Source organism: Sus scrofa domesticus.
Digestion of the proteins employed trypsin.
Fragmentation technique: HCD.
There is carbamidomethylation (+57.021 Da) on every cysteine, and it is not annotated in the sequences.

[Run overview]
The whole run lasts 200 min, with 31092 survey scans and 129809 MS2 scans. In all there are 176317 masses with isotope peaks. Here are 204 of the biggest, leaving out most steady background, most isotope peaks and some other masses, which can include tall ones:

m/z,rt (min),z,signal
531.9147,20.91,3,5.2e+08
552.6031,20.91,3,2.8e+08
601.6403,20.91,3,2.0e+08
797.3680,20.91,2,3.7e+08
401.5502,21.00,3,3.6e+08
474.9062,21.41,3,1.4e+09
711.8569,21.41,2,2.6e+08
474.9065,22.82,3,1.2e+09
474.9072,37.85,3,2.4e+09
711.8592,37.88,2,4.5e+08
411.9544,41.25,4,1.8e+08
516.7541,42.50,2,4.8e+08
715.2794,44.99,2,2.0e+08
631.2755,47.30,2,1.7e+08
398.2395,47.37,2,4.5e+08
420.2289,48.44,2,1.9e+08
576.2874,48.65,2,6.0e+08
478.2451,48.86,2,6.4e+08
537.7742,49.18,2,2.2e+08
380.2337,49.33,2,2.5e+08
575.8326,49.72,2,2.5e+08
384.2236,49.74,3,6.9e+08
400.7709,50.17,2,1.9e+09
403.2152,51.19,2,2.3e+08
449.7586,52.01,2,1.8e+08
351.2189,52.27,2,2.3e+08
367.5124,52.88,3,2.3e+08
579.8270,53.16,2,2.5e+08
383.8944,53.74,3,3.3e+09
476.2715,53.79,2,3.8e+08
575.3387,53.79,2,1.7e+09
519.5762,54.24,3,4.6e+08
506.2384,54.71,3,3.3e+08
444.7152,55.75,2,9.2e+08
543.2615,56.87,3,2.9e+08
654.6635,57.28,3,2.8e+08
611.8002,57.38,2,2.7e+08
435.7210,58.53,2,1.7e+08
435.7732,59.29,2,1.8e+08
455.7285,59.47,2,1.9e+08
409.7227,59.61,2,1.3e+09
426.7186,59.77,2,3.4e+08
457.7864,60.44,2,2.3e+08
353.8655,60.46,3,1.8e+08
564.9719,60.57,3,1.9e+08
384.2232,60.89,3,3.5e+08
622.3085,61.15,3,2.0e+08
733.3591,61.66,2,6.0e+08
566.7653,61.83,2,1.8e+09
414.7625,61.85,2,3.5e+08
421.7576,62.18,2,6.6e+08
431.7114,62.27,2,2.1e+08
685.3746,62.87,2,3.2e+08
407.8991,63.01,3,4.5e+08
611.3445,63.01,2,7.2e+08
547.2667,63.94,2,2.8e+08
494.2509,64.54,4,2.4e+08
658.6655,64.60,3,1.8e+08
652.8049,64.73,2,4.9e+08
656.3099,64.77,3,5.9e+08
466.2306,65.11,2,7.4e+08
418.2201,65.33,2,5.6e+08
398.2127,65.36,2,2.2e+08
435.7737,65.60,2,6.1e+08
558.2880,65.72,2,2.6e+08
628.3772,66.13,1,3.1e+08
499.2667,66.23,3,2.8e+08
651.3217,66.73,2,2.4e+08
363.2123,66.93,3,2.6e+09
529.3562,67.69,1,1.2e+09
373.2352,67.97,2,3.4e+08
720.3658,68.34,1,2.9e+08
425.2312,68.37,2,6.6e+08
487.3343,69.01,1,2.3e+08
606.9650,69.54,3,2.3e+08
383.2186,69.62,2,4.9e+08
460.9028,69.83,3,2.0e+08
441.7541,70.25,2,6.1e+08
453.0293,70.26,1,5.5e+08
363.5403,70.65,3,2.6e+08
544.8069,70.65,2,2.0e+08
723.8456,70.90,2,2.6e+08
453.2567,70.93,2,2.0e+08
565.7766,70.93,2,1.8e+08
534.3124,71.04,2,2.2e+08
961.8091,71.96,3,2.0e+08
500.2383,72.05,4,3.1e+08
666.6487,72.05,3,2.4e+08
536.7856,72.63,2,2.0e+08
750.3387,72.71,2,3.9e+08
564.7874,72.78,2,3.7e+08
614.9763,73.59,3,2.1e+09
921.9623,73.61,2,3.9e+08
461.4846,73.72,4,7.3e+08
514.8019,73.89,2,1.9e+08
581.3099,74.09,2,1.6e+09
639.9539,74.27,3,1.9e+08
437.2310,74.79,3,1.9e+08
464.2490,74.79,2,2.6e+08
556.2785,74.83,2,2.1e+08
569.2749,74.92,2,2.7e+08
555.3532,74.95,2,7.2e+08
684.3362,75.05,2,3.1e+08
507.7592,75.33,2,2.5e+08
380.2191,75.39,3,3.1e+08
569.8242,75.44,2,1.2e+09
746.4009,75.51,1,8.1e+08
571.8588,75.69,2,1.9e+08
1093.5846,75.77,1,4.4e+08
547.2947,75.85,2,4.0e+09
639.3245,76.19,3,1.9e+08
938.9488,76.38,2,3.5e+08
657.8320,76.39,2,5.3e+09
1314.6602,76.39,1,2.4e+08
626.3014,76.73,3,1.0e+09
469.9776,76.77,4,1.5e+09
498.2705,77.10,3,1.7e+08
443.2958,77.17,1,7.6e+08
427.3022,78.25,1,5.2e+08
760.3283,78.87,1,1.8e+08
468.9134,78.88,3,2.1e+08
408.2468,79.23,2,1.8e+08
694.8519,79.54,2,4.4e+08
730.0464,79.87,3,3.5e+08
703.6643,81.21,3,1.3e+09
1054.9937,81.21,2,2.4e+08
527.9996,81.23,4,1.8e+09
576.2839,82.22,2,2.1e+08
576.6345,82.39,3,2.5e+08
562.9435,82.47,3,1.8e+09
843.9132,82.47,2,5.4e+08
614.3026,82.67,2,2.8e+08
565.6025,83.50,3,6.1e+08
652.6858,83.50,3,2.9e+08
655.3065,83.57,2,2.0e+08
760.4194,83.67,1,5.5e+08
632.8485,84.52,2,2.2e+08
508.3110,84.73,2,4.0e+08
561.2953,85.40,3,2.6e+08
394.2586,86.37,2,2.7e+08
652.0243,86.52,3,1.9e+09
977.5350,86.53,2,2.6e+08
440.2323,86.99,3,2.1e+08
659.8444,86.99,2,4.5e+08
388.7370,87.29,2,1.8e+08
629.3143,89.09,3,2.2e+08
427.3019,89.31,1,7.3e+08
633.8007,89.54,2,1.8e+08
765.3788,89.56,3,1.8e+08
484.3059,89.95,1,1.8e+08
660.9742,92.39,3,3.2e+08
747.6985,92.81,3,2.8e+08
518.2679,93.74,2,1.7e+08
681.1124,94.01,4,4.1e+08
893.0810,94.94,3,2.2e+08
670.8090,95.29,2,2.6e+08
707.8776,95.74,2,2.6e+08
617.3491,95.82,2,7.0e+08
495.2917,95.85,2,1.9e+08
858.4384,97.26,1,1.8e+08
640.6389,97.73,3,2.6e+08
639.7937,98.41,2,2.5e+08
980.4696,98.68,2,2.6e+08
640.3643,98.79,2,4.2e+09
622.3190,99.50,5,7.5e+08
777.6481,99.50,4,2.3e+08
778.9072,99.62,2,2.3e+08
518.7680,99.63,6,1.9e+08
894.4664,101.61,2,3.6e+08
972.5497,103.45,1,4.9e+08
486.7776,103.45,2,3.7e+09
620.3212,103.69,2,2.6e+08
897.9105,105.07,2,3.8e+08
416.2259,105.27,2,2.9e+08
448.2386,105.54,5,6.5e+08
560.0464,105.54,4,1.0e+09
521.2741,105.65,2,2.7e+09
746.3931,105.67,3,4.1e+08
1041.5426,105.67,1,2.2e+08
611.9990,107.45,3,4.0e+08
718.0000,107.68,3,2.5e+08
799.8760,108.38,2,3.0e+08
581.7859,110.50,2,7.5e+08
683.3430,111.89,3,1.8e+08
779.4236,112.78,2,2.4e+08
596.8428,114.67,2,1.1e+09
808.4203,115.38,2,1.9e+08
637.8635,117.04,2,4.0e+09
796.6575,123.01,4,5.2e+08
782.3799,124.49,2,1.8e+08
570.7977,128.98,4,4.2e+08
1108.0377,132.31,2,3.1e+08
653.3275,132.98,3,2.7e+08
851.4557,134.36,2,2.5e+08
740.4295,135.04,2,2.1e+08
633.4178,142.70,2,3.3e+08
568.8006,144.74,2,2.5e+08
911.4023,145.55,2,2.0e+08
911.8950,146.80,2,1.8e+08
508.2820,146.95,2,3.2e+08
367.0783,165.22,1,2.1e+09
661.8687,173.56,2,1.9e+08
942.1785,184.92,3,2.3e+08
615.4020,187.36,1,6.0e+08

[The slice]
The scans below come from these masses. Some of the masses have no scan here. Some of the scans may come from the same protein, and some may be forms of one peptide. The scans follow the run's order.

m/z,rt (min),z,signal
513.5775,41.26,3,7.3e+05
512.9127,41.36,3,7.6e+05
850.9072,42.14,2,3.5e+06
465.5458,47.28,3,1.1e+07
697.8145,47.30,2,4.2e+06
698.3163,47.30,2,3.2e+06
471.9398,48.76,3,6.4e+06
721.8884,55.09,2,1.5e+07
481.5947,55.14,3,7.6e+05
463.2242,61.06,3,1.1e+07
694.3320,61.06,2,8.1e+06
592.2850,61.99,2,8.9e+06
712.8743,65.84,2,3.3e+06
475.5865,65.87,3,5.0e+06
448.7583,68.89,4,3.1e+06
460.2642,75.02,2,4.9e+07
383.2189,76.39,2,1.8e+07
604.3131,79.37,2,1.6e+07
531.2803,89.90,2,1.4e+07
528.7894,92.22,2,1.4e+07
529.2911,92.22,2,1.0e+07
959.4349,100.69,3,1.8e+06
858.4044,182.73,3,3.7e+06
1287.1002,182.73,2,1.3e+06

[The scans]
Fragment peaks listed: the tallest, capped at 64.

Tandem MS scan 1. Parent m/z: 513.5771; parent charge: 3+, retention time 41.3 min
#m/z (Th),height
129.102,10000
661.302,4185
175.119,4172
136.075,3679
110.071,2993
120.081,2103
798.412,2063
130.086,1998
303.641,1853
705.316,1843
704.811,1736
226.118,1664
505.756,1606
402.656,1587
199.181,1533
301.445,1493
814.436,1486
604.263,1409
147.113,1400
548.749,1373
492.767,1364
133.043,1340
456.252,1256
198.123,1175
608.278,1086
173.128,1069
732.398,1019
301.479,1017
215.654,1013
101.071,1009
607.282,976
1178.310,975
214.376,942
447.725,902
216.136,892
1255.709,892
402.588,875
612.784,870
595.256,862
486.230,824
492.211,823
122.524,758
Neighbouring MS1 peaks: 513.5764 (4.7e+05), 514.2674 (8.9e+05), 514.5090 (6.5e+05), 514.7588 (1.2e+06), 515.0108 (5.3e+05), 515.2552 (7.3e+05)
Interpretation: KSPQIFDDDRCR with an M+2 precursor - 90%
Explained peaks:
ion	m/z
y_1	175.119
y_4²⁺	303.641
y_7²⁺	492.211
y_8²⁺	548.749
y_9²⁺	612.784
y_10²⁺	661.302
y_11²⁺	704.811
b_2	216.136
y_9-NH3²⁺	604.263
b_2-H2O	198.123
b_7-H2O	798.412
Q immonium	101.071
F immonium	120.081
C(cam) immonium	133.043
y_11²⁺+i	705.316

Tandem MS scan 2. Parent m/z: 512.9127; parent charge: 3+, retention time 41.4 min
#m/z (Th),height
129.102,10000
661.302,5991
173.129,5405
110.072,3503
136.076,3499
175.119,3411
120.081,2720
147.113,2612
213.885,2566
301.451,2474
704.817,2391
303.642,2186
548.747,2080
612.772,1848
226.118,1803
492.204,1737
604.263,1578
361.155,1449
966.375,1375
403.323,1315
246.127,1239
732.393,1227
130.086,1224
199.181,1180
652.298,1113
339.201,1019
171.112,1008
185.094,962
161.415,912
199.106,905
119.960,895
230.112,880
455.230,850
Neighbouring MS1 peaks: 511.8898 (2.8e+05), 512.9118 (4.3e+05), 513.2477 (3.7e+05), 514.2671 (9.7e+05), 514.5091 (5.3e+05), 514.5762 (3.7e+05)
Interpretation: KSPQIFDDDRCR - 99%
Explained peaks:
ion	m/z
y_1	175.119
y_3²⁺	246.127
y_4²⁺	303.642
y_5²⁺	361.155
y_7²⁺	492.204
y_8²⁺	548.747
y_9²⁺	612.772
y_10²⁺	661.302
y_11²⁺	704.817
y_7-NH3	966.375
y_9-NH3²⁺	604.263
y_10-H2O²⁺	652.298
b_2-NH3	199.106
internal SP	185.094
internal PQ	226.118
internal PQI	339.201
F immonium	120.081

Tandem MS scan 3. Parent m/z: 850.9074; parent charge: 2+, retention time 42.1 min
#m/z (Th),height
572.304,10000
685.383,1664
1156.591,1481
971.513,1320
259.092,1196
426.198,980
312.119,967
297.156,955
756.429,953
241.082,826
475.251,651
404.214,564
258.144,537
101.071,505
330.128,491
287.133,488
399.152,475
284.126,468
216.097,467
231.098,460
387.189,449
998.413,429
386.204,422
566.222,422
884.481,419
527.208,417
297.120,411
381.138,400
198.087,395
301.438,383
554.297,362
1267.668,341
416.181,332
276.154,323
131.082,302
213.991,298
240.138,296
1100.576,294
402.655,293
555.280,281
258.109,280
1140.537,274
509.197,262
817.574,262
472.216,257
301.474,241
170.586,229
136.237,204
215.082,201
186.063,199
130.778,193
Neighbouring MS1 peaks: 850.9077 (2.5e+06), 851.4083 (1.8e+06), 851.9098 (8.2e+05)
Interpretation: EEASQGQSQALPAQEK - 99%
Explained peaks:
ion	m/z
y_2	276.154
y_3	404.214
y_4	475.251
y_5	572.304
y_6	685.383
y_7	756.429
y_8	884.481
y_9	971.513
y_11	1156.591
b_2	259.092
b_3	330.128
y_2-H2O	258.144
y_3-H2O	386.204
y_3-NH3	387.189
y_5-H2O	554.297
y_5-NH3	555.280
b_2-H2O	241.082
b_3-H2O	312.119
b_4-H2O	399.152
b_5-H2O	527.208
b_10-H2O	998.413
a_2	231.098
internal SQ-H2O	198.087
internal SQ	216.097
internal QE	258.109
internal ASQ	287.133
internal PAQ	297.156
internal PAQE	426.198
Q immonium	101.071

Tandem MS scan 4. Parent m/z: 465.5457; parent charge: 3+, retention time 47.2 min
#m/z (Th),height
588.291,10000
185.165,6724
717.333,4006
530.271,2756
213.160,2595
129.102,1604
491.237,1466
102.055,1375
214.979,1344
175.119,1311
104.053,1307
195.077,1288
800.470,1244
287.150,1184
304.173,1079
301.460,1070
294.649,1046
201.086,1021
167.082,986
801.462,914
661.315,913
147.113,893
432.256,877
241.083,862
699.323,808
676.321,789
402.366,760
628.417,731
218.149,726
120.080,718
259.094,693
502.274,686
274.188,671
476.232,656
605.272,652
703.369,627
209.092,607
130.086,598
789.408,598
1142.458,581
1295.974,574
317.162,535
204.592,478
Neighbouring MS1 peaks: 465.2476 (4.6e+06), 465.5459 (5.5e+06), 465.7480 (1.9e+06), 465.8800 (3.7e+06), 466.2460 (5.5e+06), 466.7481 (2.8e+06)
Interpretation: FRPEMEEEEAK - 99%
Explained peaks:
ion	m/z
y_1	147.113
y_2	218.149
y_4	476.232
y_5	605.272
b_2	304.173
b_4	530.271
b_5	661.315
y_1-H2O	129.102
y_1-NH3	130.086
b_2-NH3	287.150
a_4	502.274
E immonium	102.055
M immonium	104.053
F immonium	120.080

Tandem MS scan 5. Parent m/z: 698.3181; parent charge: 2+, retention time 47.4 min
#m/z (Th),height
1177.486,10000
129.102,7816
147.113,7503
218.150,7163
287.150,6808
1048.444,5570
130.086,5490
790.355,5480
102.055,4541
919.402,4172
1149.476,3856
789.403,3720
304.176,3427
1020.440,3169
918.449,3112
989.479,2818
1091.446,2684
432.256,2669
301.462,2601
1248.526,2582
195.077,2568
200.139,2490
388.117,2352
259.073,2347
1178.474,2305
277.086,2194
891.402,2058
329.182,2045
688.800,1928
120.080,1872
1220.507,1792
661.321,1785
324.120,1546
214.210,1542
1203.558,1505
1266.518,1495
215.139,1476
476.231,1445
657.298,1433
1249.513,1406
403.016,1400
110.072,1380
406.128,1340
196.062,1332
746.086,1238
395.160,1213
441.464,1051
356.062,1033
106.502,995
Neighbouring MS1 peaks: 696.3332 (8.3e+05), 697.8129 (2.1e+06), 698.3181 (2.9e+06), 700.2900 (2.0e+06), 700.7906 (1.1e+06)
Interpretation: FRPEMEEEEAK with an M+1 precursor - 99%
Explained peaks:
ion	m/z
y_1	147.113
y_2	218.150
y_4	476.231
y_9	1091.446
b_2	304.176
b_5	661.321
b_6	790.355
b_7	919.402
b_8	1048.444
b_9	1177.486
b_10	1248.526
y_1-H2O	129.102
y_1-NH3	130.086
y_2-H2O	200.139
y_3-H2O	329.182
b_2-NH3	287.150
a_7	891.402
E immonium	102.055
F immonium	120.080

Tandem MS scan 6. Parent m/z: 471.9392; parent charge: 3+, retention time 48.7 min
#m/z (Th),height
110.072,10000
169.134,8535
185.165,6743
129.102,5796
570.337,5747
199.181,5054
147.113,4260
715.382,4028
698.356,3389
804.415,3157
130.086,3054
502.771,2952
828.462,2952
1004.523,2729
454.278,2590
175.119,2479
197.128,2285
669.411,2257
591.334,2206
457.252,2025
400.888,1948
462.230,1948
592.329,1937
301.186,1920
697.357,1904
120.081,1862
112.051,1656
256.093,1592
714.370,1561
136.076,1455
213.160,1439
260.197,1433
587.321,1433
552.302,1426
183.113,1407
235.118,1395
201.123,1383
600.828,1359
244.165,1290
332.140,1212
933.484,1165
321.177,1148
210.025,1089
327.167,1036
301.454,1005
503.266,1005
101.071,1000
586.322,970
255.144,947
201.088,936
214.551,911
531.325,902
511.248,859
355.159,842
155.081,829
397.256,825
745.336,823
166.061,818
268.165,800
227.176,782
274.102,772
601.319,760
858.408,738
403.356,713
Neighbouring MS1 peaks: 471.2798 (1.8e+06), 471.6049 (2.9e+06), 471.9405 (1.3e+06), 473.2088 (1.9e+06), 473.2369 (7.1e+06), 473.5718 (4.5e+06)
Interpretation: LVPVAENVHGHLK with an M+1 precursor - 99%
Explained peaks:
ion	m/z
y_1	147.113
y_2	260.197
y_3	397.256
y_4	454.278
y_5	591.334
y_8	933.484
y_9	1004.523
y_9²⁺	502.771
y_10²⁺	552.302
y_11²⁺	600.828
y_11³⁺	400.888
b_2	213.160
y_1-H2O	129.102
y_1-NH3	130.086
a_2	185.165
internal PVA	268.165
internal PVAEN	511.248
H immonium	110.072

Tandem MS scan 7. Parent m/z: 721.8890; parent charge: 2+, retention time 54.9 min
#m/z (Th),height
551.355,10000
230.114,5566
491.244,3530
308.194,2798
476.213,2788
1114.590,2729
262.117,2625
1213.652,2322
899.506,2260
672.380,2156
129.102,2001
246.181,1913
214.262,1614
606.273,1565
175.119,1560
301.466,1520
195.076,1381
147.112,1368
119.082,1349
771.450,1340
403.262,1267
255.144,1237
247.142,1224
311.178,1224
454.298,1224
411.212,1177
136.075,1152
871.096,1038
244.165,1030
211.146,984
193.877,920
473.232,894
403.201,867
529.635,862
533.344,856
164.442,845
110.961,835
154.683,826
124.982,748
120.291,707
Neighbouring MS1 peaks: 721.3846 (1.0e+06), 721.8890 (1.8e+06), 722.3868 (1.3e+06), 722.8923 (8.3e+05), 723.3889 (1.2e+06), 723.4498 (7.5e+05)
Interpretation: TQVNTQVQQLQR - 99%
Explained peaks:
ion	m/z
y_1	175.119
y_5	672.380
y_6	771.450
y_7	899.506
y_9	1114.590
b_2	230.114

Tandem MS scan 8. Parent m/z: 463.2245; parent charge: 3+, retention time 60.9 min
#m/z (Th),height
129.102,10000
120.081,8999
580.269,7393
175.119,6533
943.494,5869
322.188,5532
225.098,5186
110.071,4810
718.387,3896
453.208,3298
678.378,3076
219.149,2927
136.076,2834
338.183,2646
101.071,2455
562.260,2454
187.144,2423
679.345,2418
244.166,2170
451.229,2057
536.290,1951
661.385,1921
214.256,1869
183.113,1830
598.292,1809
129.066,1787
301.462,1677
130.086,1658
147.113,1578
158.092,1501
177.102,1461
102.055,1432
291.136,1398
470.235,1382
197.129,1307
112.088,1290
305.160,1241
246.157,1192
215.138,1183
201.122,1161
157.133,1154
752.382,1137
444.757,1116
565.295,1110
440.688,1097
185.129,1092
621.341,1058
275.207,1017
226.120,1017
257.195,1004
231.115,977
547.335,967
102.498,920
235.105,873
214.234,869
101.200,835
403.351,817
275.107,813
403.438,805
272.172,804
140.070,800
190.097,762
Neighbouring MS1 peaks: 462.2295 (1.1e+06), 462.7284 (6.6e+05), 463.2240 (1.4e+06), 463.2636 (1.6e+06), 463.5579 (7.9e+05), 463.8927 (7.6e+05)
Interpretation: SHLDQQVEEFR - 99%
Explained peaks:
ion	m/z
y_1	175.119
y_2	322.188
y_3	451.229
y_3²⁺	226.120
y_4	580.269
y_5	679.345
b_2	225.098
b_3	338.183
b_4	453.208
b_5²⁺	291.136
y_1-NH3	158.092
y_2-NH3	305.160
y_4-H2O	562.260
Q immonium	101.071
E immonium	102.055
H immonium	110.071
R-NH3 immonium	112.088
F immonium	120.081

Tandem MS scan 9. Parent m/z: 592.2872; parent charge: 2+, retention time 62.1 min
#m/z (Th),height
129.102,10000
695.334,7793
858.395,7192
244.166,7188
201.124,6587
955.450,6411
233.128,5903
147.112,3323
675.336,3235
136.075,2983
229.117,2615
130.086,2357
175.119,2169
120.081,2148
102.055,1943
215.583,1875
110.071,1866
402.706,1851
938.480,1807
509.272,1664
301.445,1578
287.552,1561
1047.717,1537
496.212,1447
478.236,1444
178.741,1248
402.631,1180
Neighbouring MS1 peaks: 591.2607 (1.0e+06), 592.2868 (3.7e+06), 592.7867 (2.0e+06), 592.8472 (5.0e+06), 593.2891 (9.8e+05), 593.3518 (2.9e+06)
Interpretation: VEPYGETFNK - 99%
Explained peaks:
ion	m/z
y_1	147.112
y_4	509.272
y_6	695.334
y_7	858.395
y_8	955.450
b_2	229.117
y_1-H2O	129.102
y_1-NH3	130.086
a_2	201.124
E immonium	102.055
F immonium	120.081
Y immonium	136.075

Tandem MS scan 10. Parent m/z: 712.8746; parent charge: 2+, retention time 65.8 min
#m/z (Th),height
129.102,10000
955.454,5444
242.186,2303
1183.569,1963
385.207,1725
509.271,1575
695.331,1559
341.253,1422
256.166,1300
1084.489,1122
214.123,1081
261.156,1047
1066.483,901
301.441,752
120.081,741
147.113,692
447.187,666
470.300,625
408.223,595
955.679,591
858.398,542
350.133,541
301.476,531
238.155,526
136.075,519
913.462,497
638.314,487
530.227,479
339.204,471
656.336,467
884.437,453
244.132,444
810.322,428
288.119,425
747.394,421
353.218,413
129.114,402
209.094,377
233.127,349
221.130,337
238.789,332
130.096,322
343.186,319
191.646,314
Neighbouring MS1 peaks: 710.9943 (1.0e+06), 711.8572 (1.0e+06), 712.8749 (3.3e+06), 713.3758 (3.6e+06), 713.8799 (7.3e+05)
Relative to scan 9, the neutral mass is about 241.17 Da heavier. Recurring here: scan 9's y_1, y_4, y_6, y_7 and y_8. Moved by the same mass: scan 9's b_2 to 470.300 (b_4 here).
Interpretation: LKVEPYGETFNK - 99%
Explained peaks:
ion	m/z
y_1	147.113
y_2	261.156
y_3	408.223
y_4	509.271
y_5	638.314
y_6	695.331
y_7	858.398
y_8	955.454
y_9	1084.489
y_10	1183.569
y_11²⁺	656.336
b_2	242.186
b_3	341.253
b_4	470.300
y_1-H2O	129.102
y_2-NH3	244.132
y_9-H2O	1066.483
internal GET	288.119
internal YGE	350.133
internal EPYG	447.187
F immonium	120.081
Y immonium	136.075

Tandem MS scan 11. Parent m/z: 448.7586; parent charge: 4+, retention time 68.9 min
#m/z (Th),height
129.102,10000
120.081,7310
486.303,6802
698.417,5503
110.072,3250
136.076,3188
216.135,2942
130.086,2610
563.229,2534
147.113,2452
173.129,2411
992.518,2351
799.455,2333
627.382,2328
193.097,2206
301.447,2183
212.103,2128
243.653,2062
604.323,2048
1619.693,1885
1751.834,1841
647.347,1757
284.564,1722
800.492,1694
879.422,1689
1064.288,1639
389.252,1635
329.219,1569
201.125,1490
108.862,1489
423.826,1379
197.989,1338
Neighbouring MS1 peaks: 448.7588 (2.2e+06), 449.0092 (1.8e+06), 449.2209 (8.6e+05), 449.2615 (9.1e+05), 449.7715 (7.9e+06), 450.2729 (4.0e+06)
Interpretation: SKLDFLRPYSVPNKK - 90%
Explained peaks:
ion	m/z
y_1	147.113
y_3	389.252
y_4	486.303
y_4²⁺	243.653
b_2	216.135
b_3	329.219
b_10²⁺	604.323
y_1-H2O	129.102
y_1-NH3	130.086
F immonium	120.081
Y immonium	136.076

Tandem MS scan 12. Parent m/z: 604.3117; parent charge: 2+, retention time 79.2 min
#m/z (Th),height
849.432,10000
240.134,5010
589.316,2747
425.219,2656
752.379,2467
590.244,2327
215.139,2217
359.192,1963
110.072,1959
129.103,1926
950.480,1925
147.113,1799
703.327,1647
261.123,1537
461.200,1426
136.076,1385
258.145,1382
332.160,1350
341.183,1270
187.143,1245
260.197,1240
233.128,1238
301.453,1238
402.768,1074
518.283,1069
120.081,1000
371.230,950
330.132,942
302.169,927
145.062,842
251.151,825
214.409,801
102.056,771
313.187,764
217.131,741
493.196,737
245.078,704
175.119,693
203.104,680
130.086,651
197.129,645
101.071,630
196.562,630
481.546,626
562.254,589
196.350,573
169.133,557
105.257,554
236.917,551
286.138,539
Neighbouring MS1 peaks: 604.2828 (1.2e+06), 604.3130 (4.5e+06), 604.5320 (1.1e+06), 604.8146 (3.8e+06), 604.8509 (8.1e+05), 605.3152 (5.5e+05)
Interpretation: GSLTPYAEELK - 99%
Explained peaks:
ion	m/z
y_1	147.113
y_2	260.197
y_4	518.283
y_5	589.316
y_6	752.379
y_7	849.432
y_7²⁺	425.219
y_8	950.480
b_2	145.062
b_3	258.145
b_4	359.192
y_1-H2O	129.103
y_1-NH3	130.086
y_3-H2O	371.230
b_3-H2O	240.134
b_4-H2O	341.183
internal LT-CO	187.143
internal LT-H2O	197.129
internal LT	215.139
internal PY-CO	233.128
internal PY	261.123
internal SLT	302.169
internal AEE	330.132
internal PYA	332.160
internal PYAE	461.200
internal YAEE	493.196
internal PYAEE	590.244
internal PYAEEL	703.327
E immonium	102.056
Y immonium	136.076

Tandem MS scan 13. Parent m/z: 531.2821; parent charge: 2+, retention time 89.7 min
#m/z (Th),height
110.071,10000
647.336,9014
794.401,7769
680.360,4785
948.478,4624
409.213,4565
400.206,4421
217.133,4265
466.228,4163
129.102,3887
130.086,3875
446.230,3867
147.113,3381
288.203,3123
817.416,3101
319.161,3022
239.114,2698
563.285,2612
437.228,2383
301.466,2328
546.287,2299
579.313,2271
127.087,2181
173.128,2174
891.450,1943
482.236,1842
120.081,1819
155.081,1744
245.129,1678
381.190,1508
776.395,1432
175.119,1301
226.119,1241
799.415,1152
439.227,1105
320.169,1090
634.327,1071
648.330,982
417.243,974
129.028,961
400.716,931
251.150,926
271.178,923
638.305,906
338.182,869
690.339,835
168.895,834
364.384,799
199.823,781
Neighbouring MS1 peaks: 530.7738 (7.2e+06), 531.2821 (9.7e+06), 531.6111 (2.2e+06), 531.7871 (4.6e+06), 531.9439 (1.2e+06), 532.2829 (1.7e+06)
Interpretation: LGPFTEELR - 99%
Explained peaks:
ion	m/z
y_1	175.119
y_2	288.203
y_3	417.243
y_4	546.287
y_5	647.336
y_6	794.401
y_7	891.450
y_7²⁺	446.230
y_8	948.478
y_2-NH3	271.178
y_6-H2O	776.395
y_7-H2O²⁺	437.228
y_8-NH3²⁺	466.228
F immonium	120.081

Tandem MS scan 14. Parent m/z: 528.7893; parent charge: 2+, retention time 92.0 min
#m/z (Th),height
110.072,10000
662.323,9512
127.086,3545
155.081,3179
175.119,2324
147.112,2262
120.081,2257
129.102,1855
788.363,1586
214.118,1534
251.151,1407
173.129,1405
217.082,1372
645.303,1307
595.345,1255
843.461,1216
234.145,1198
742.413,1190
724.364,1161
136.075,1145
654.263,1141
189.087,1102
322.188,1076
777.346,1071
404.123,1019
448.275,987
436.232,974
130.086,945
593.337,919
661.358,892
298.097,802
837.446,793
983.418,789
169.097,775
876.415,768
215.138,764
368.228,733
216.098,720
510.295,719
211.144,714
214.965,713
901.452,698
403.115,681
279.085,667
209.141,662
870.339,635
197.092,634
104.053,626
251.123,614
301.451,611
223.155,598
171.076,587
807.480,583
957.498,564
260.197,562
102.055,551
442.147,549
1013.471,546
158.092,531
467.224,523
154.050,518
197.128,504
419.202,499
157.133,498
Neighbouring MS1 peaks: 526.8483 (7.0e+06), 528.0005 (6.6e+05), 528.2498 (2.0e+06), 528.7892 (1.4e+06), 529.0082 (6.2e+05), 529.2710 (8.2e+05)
Interpretation: VNTFFSTLK - 99%
Explained peaks:
ion	m/z
y_1	147.112
y_2	260.197
y_4	448.275
y_5	595.345
y_6	742.413
y_7	843.461
y_8	957.498
b_2	214.118
y_1-H2O	129.102
y_1-NH3	130.086
b_2-NH3	197.092
F immonium	120.081

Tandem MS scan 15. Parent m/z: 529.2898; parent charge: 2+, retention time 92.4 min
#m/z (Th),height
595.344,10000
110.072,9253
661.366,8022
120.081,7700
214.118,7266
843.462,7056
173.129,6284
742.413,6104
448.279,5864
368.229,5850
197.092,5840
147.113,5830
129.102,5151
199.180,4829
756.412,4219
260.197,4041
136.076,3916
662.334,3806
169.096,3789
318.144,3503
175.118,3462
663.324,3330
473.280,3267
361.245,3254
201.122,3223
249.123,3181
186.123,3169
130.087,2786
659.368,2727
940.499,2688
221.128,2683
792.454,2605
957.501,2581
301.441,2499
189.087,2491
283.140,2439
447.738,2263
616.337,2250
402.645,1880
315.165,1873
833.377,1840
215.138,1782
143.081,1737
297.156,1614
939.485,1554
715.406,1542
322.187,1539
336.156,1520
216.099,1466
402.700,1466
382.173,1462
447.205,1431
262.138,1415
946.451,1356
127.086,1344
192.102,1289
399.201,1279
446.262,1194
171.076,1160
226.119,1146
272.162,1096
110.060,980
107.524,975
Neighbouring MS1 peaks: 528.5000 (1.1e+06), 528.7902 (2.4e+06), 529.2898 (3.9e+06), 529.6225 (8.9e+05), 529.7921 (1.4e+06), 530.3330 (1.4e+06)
Interpretation: VNTFFSTLK with an M+1 precursor - 99%
Explained peaks:
ion	m/z
y_1	147.113
y_2	260.197
y_3	361.245
y_4	448.279
y_5	595.344
y_6	742.413
y_7	843.462
y_8	957.501
b_2	214.118
b_3	315.165
y_1-H2O	129.102
y_1-NH3	130.087
y_8-H2O	939.485
b_2-NH3	197.092
b_3-H2O	297.156
a_2	186.123
internal FST-H2O	318.144
internal FST	336.156
internal FFS	382.173
F immonium	120.081

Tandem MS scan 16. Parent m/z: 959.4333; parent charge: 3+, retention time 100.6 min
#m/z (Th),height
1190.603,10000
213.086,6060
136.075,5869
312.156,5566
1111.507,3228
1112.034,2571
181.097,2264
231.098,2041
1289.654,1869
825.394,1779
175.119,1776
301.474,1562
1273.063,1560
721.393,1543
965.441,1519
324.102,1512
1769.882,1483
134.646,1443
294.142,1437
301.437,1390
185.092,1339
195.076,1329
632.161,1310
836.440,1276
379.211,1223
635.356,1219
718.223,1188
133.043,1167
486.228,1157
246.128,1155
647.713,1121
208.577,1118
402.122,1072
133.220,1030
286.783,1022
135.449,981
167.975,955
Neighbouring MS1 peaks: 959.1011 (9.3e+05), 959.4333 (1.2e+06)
Interpretation: unassigned

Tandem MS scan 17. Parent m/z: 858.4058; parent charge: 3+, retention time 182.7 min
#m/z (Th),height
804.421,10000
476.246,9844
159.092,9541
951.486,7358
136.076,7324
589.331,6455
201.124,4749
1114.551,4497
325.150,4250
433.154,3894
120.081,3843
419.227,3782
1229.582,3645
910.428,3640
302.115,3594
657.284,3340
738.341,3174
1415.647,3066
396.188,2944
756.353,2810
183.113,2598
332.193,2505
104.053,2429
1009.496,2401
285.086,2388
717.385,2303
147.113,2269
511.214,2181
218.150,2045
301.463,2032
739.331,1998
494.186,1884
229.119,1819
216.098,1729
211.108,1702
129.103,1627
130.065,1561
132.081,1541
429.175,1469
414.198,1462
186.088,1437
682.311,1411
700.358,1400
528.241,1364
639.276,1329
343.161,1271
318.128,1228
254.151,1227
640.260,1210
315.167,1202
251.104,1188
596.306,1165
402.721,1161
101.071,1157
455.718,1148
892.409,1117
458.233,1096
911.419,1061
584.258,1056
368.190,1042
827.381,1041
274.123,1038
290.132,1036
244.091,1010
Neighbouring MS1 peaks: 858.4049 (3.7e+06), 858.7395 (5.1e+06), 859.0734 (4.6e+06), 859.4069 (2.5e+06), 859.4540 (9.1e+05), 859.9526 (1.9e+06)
Interpretation: EVNADQVATVMWDYFSQLGSNAK - 99%
Explained peaks:
ion	m/z
y_1	147.113
y_2	218.150
y_3	332.193
y_4	419.227
y_5	476.246
y_6	589.331
y_7	717.385
y_8	804.421
y_9	951.486
y_10	1114.551
y_11	1229.582
y_12	1415.647
b_2	229.119
b_3	343.161
b_4	414.198
b_6	657.284
b_7	756.353
b_8	827.381
y_1-H2O	129.103
y_5-H2O	458.233
y_7-NH3	700.358
b_2-H2O	211.108
b_3-H2O	325.150
b_4-H2O	396.188
b_5-H2O	511.214
b_6-H2O	639.276
b_6-NH3	640.260
b_7-H2O	738.341
b_7-NH3	739.331
b_9-H2O	910.428
b_9-NH3	911.419
b_10-H2O	1009.496
a_2	201.124
a_3	315.167
internal NA	186.088
internal SQ	216.098
internal DQ	244.091
internal MW-CO	290.132
internal WD	302.115
internal MW	318.128
internal NADQ	429.175
internal MWD	433.154
Q immonium	101.071
M immonium	104.053
F immonium	120.081
Y immonium	136.076
W immonium	159.092

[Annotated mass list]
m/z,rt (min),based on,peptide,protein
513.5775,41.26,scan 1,KSPQIFDDDRCR with an M+2 precursor,MYO1D
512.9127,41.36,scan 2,KSPQIFDDDRCR,MYO1D
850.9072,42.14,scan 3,EEASQGQSQALPAQEK,APOA4
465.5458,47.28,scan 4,FRPEMEEEEAK,PSMB7
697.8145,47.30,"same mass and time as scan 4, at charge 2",FRPEMEEEEAK,PSMB7
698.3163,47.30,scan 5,FRPEMEEEEAK with an M+1 precursor,PSMB7
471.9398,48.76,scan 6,LVPVAENVHGHLK with an M+1 precursor,APOA4
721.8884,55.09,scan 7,TQVNTQVQQLQR,APOA4
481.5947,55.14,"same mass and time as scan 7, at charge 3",TQVNTQVQQLQR,APOA4
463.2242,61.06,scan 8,SHLDQQVEEFR,APOA4
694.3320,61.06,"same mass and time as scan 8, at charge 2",SHLDQQVEEFR,APOA4
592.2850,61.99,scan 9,VEPYGETFNK,APOA4
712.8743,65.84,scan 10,LKVEPYGETFNK,APOA4
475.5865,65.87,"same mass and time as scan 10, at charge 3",LKVEPYGETFNK,APOA4
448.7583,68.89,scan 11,SKLDFLRPYSVPNKK,PSMB7
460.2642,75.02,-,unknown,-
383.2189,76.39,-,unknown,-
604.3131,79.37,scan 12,GSLTPYAEELK,APOA4
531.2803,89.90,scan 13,LGPFTEELR,a variant or close relative of APOA4
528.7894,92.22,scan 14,VNTFFSTLK,APOA4
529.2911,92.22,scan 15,VNTFFSTLK with an M+1 precursor,APOA4
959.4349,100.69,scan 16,unknown,-
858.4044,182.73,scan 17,EVNADQVATVMWDYFSQLGSNAK,APOA4
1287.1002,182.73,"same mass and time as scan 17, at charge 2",EVNADQVATVMWDYFSQLGSNAK,APOA4

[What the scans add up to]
- Scans 3, 6, 7, 8, 9, 10, 12, 13, 14, 15 and 17: 10 peptides of Apolipoprotein A-IV (APOA4, O46409) or of its close relatives.
- Scans 4, 5 and 11: 2 peptides of Proteasome subunit beta type-7 (PSMB7, A1XQU1). These scans cover residues 185-195 and 224-238 of its 277 residues.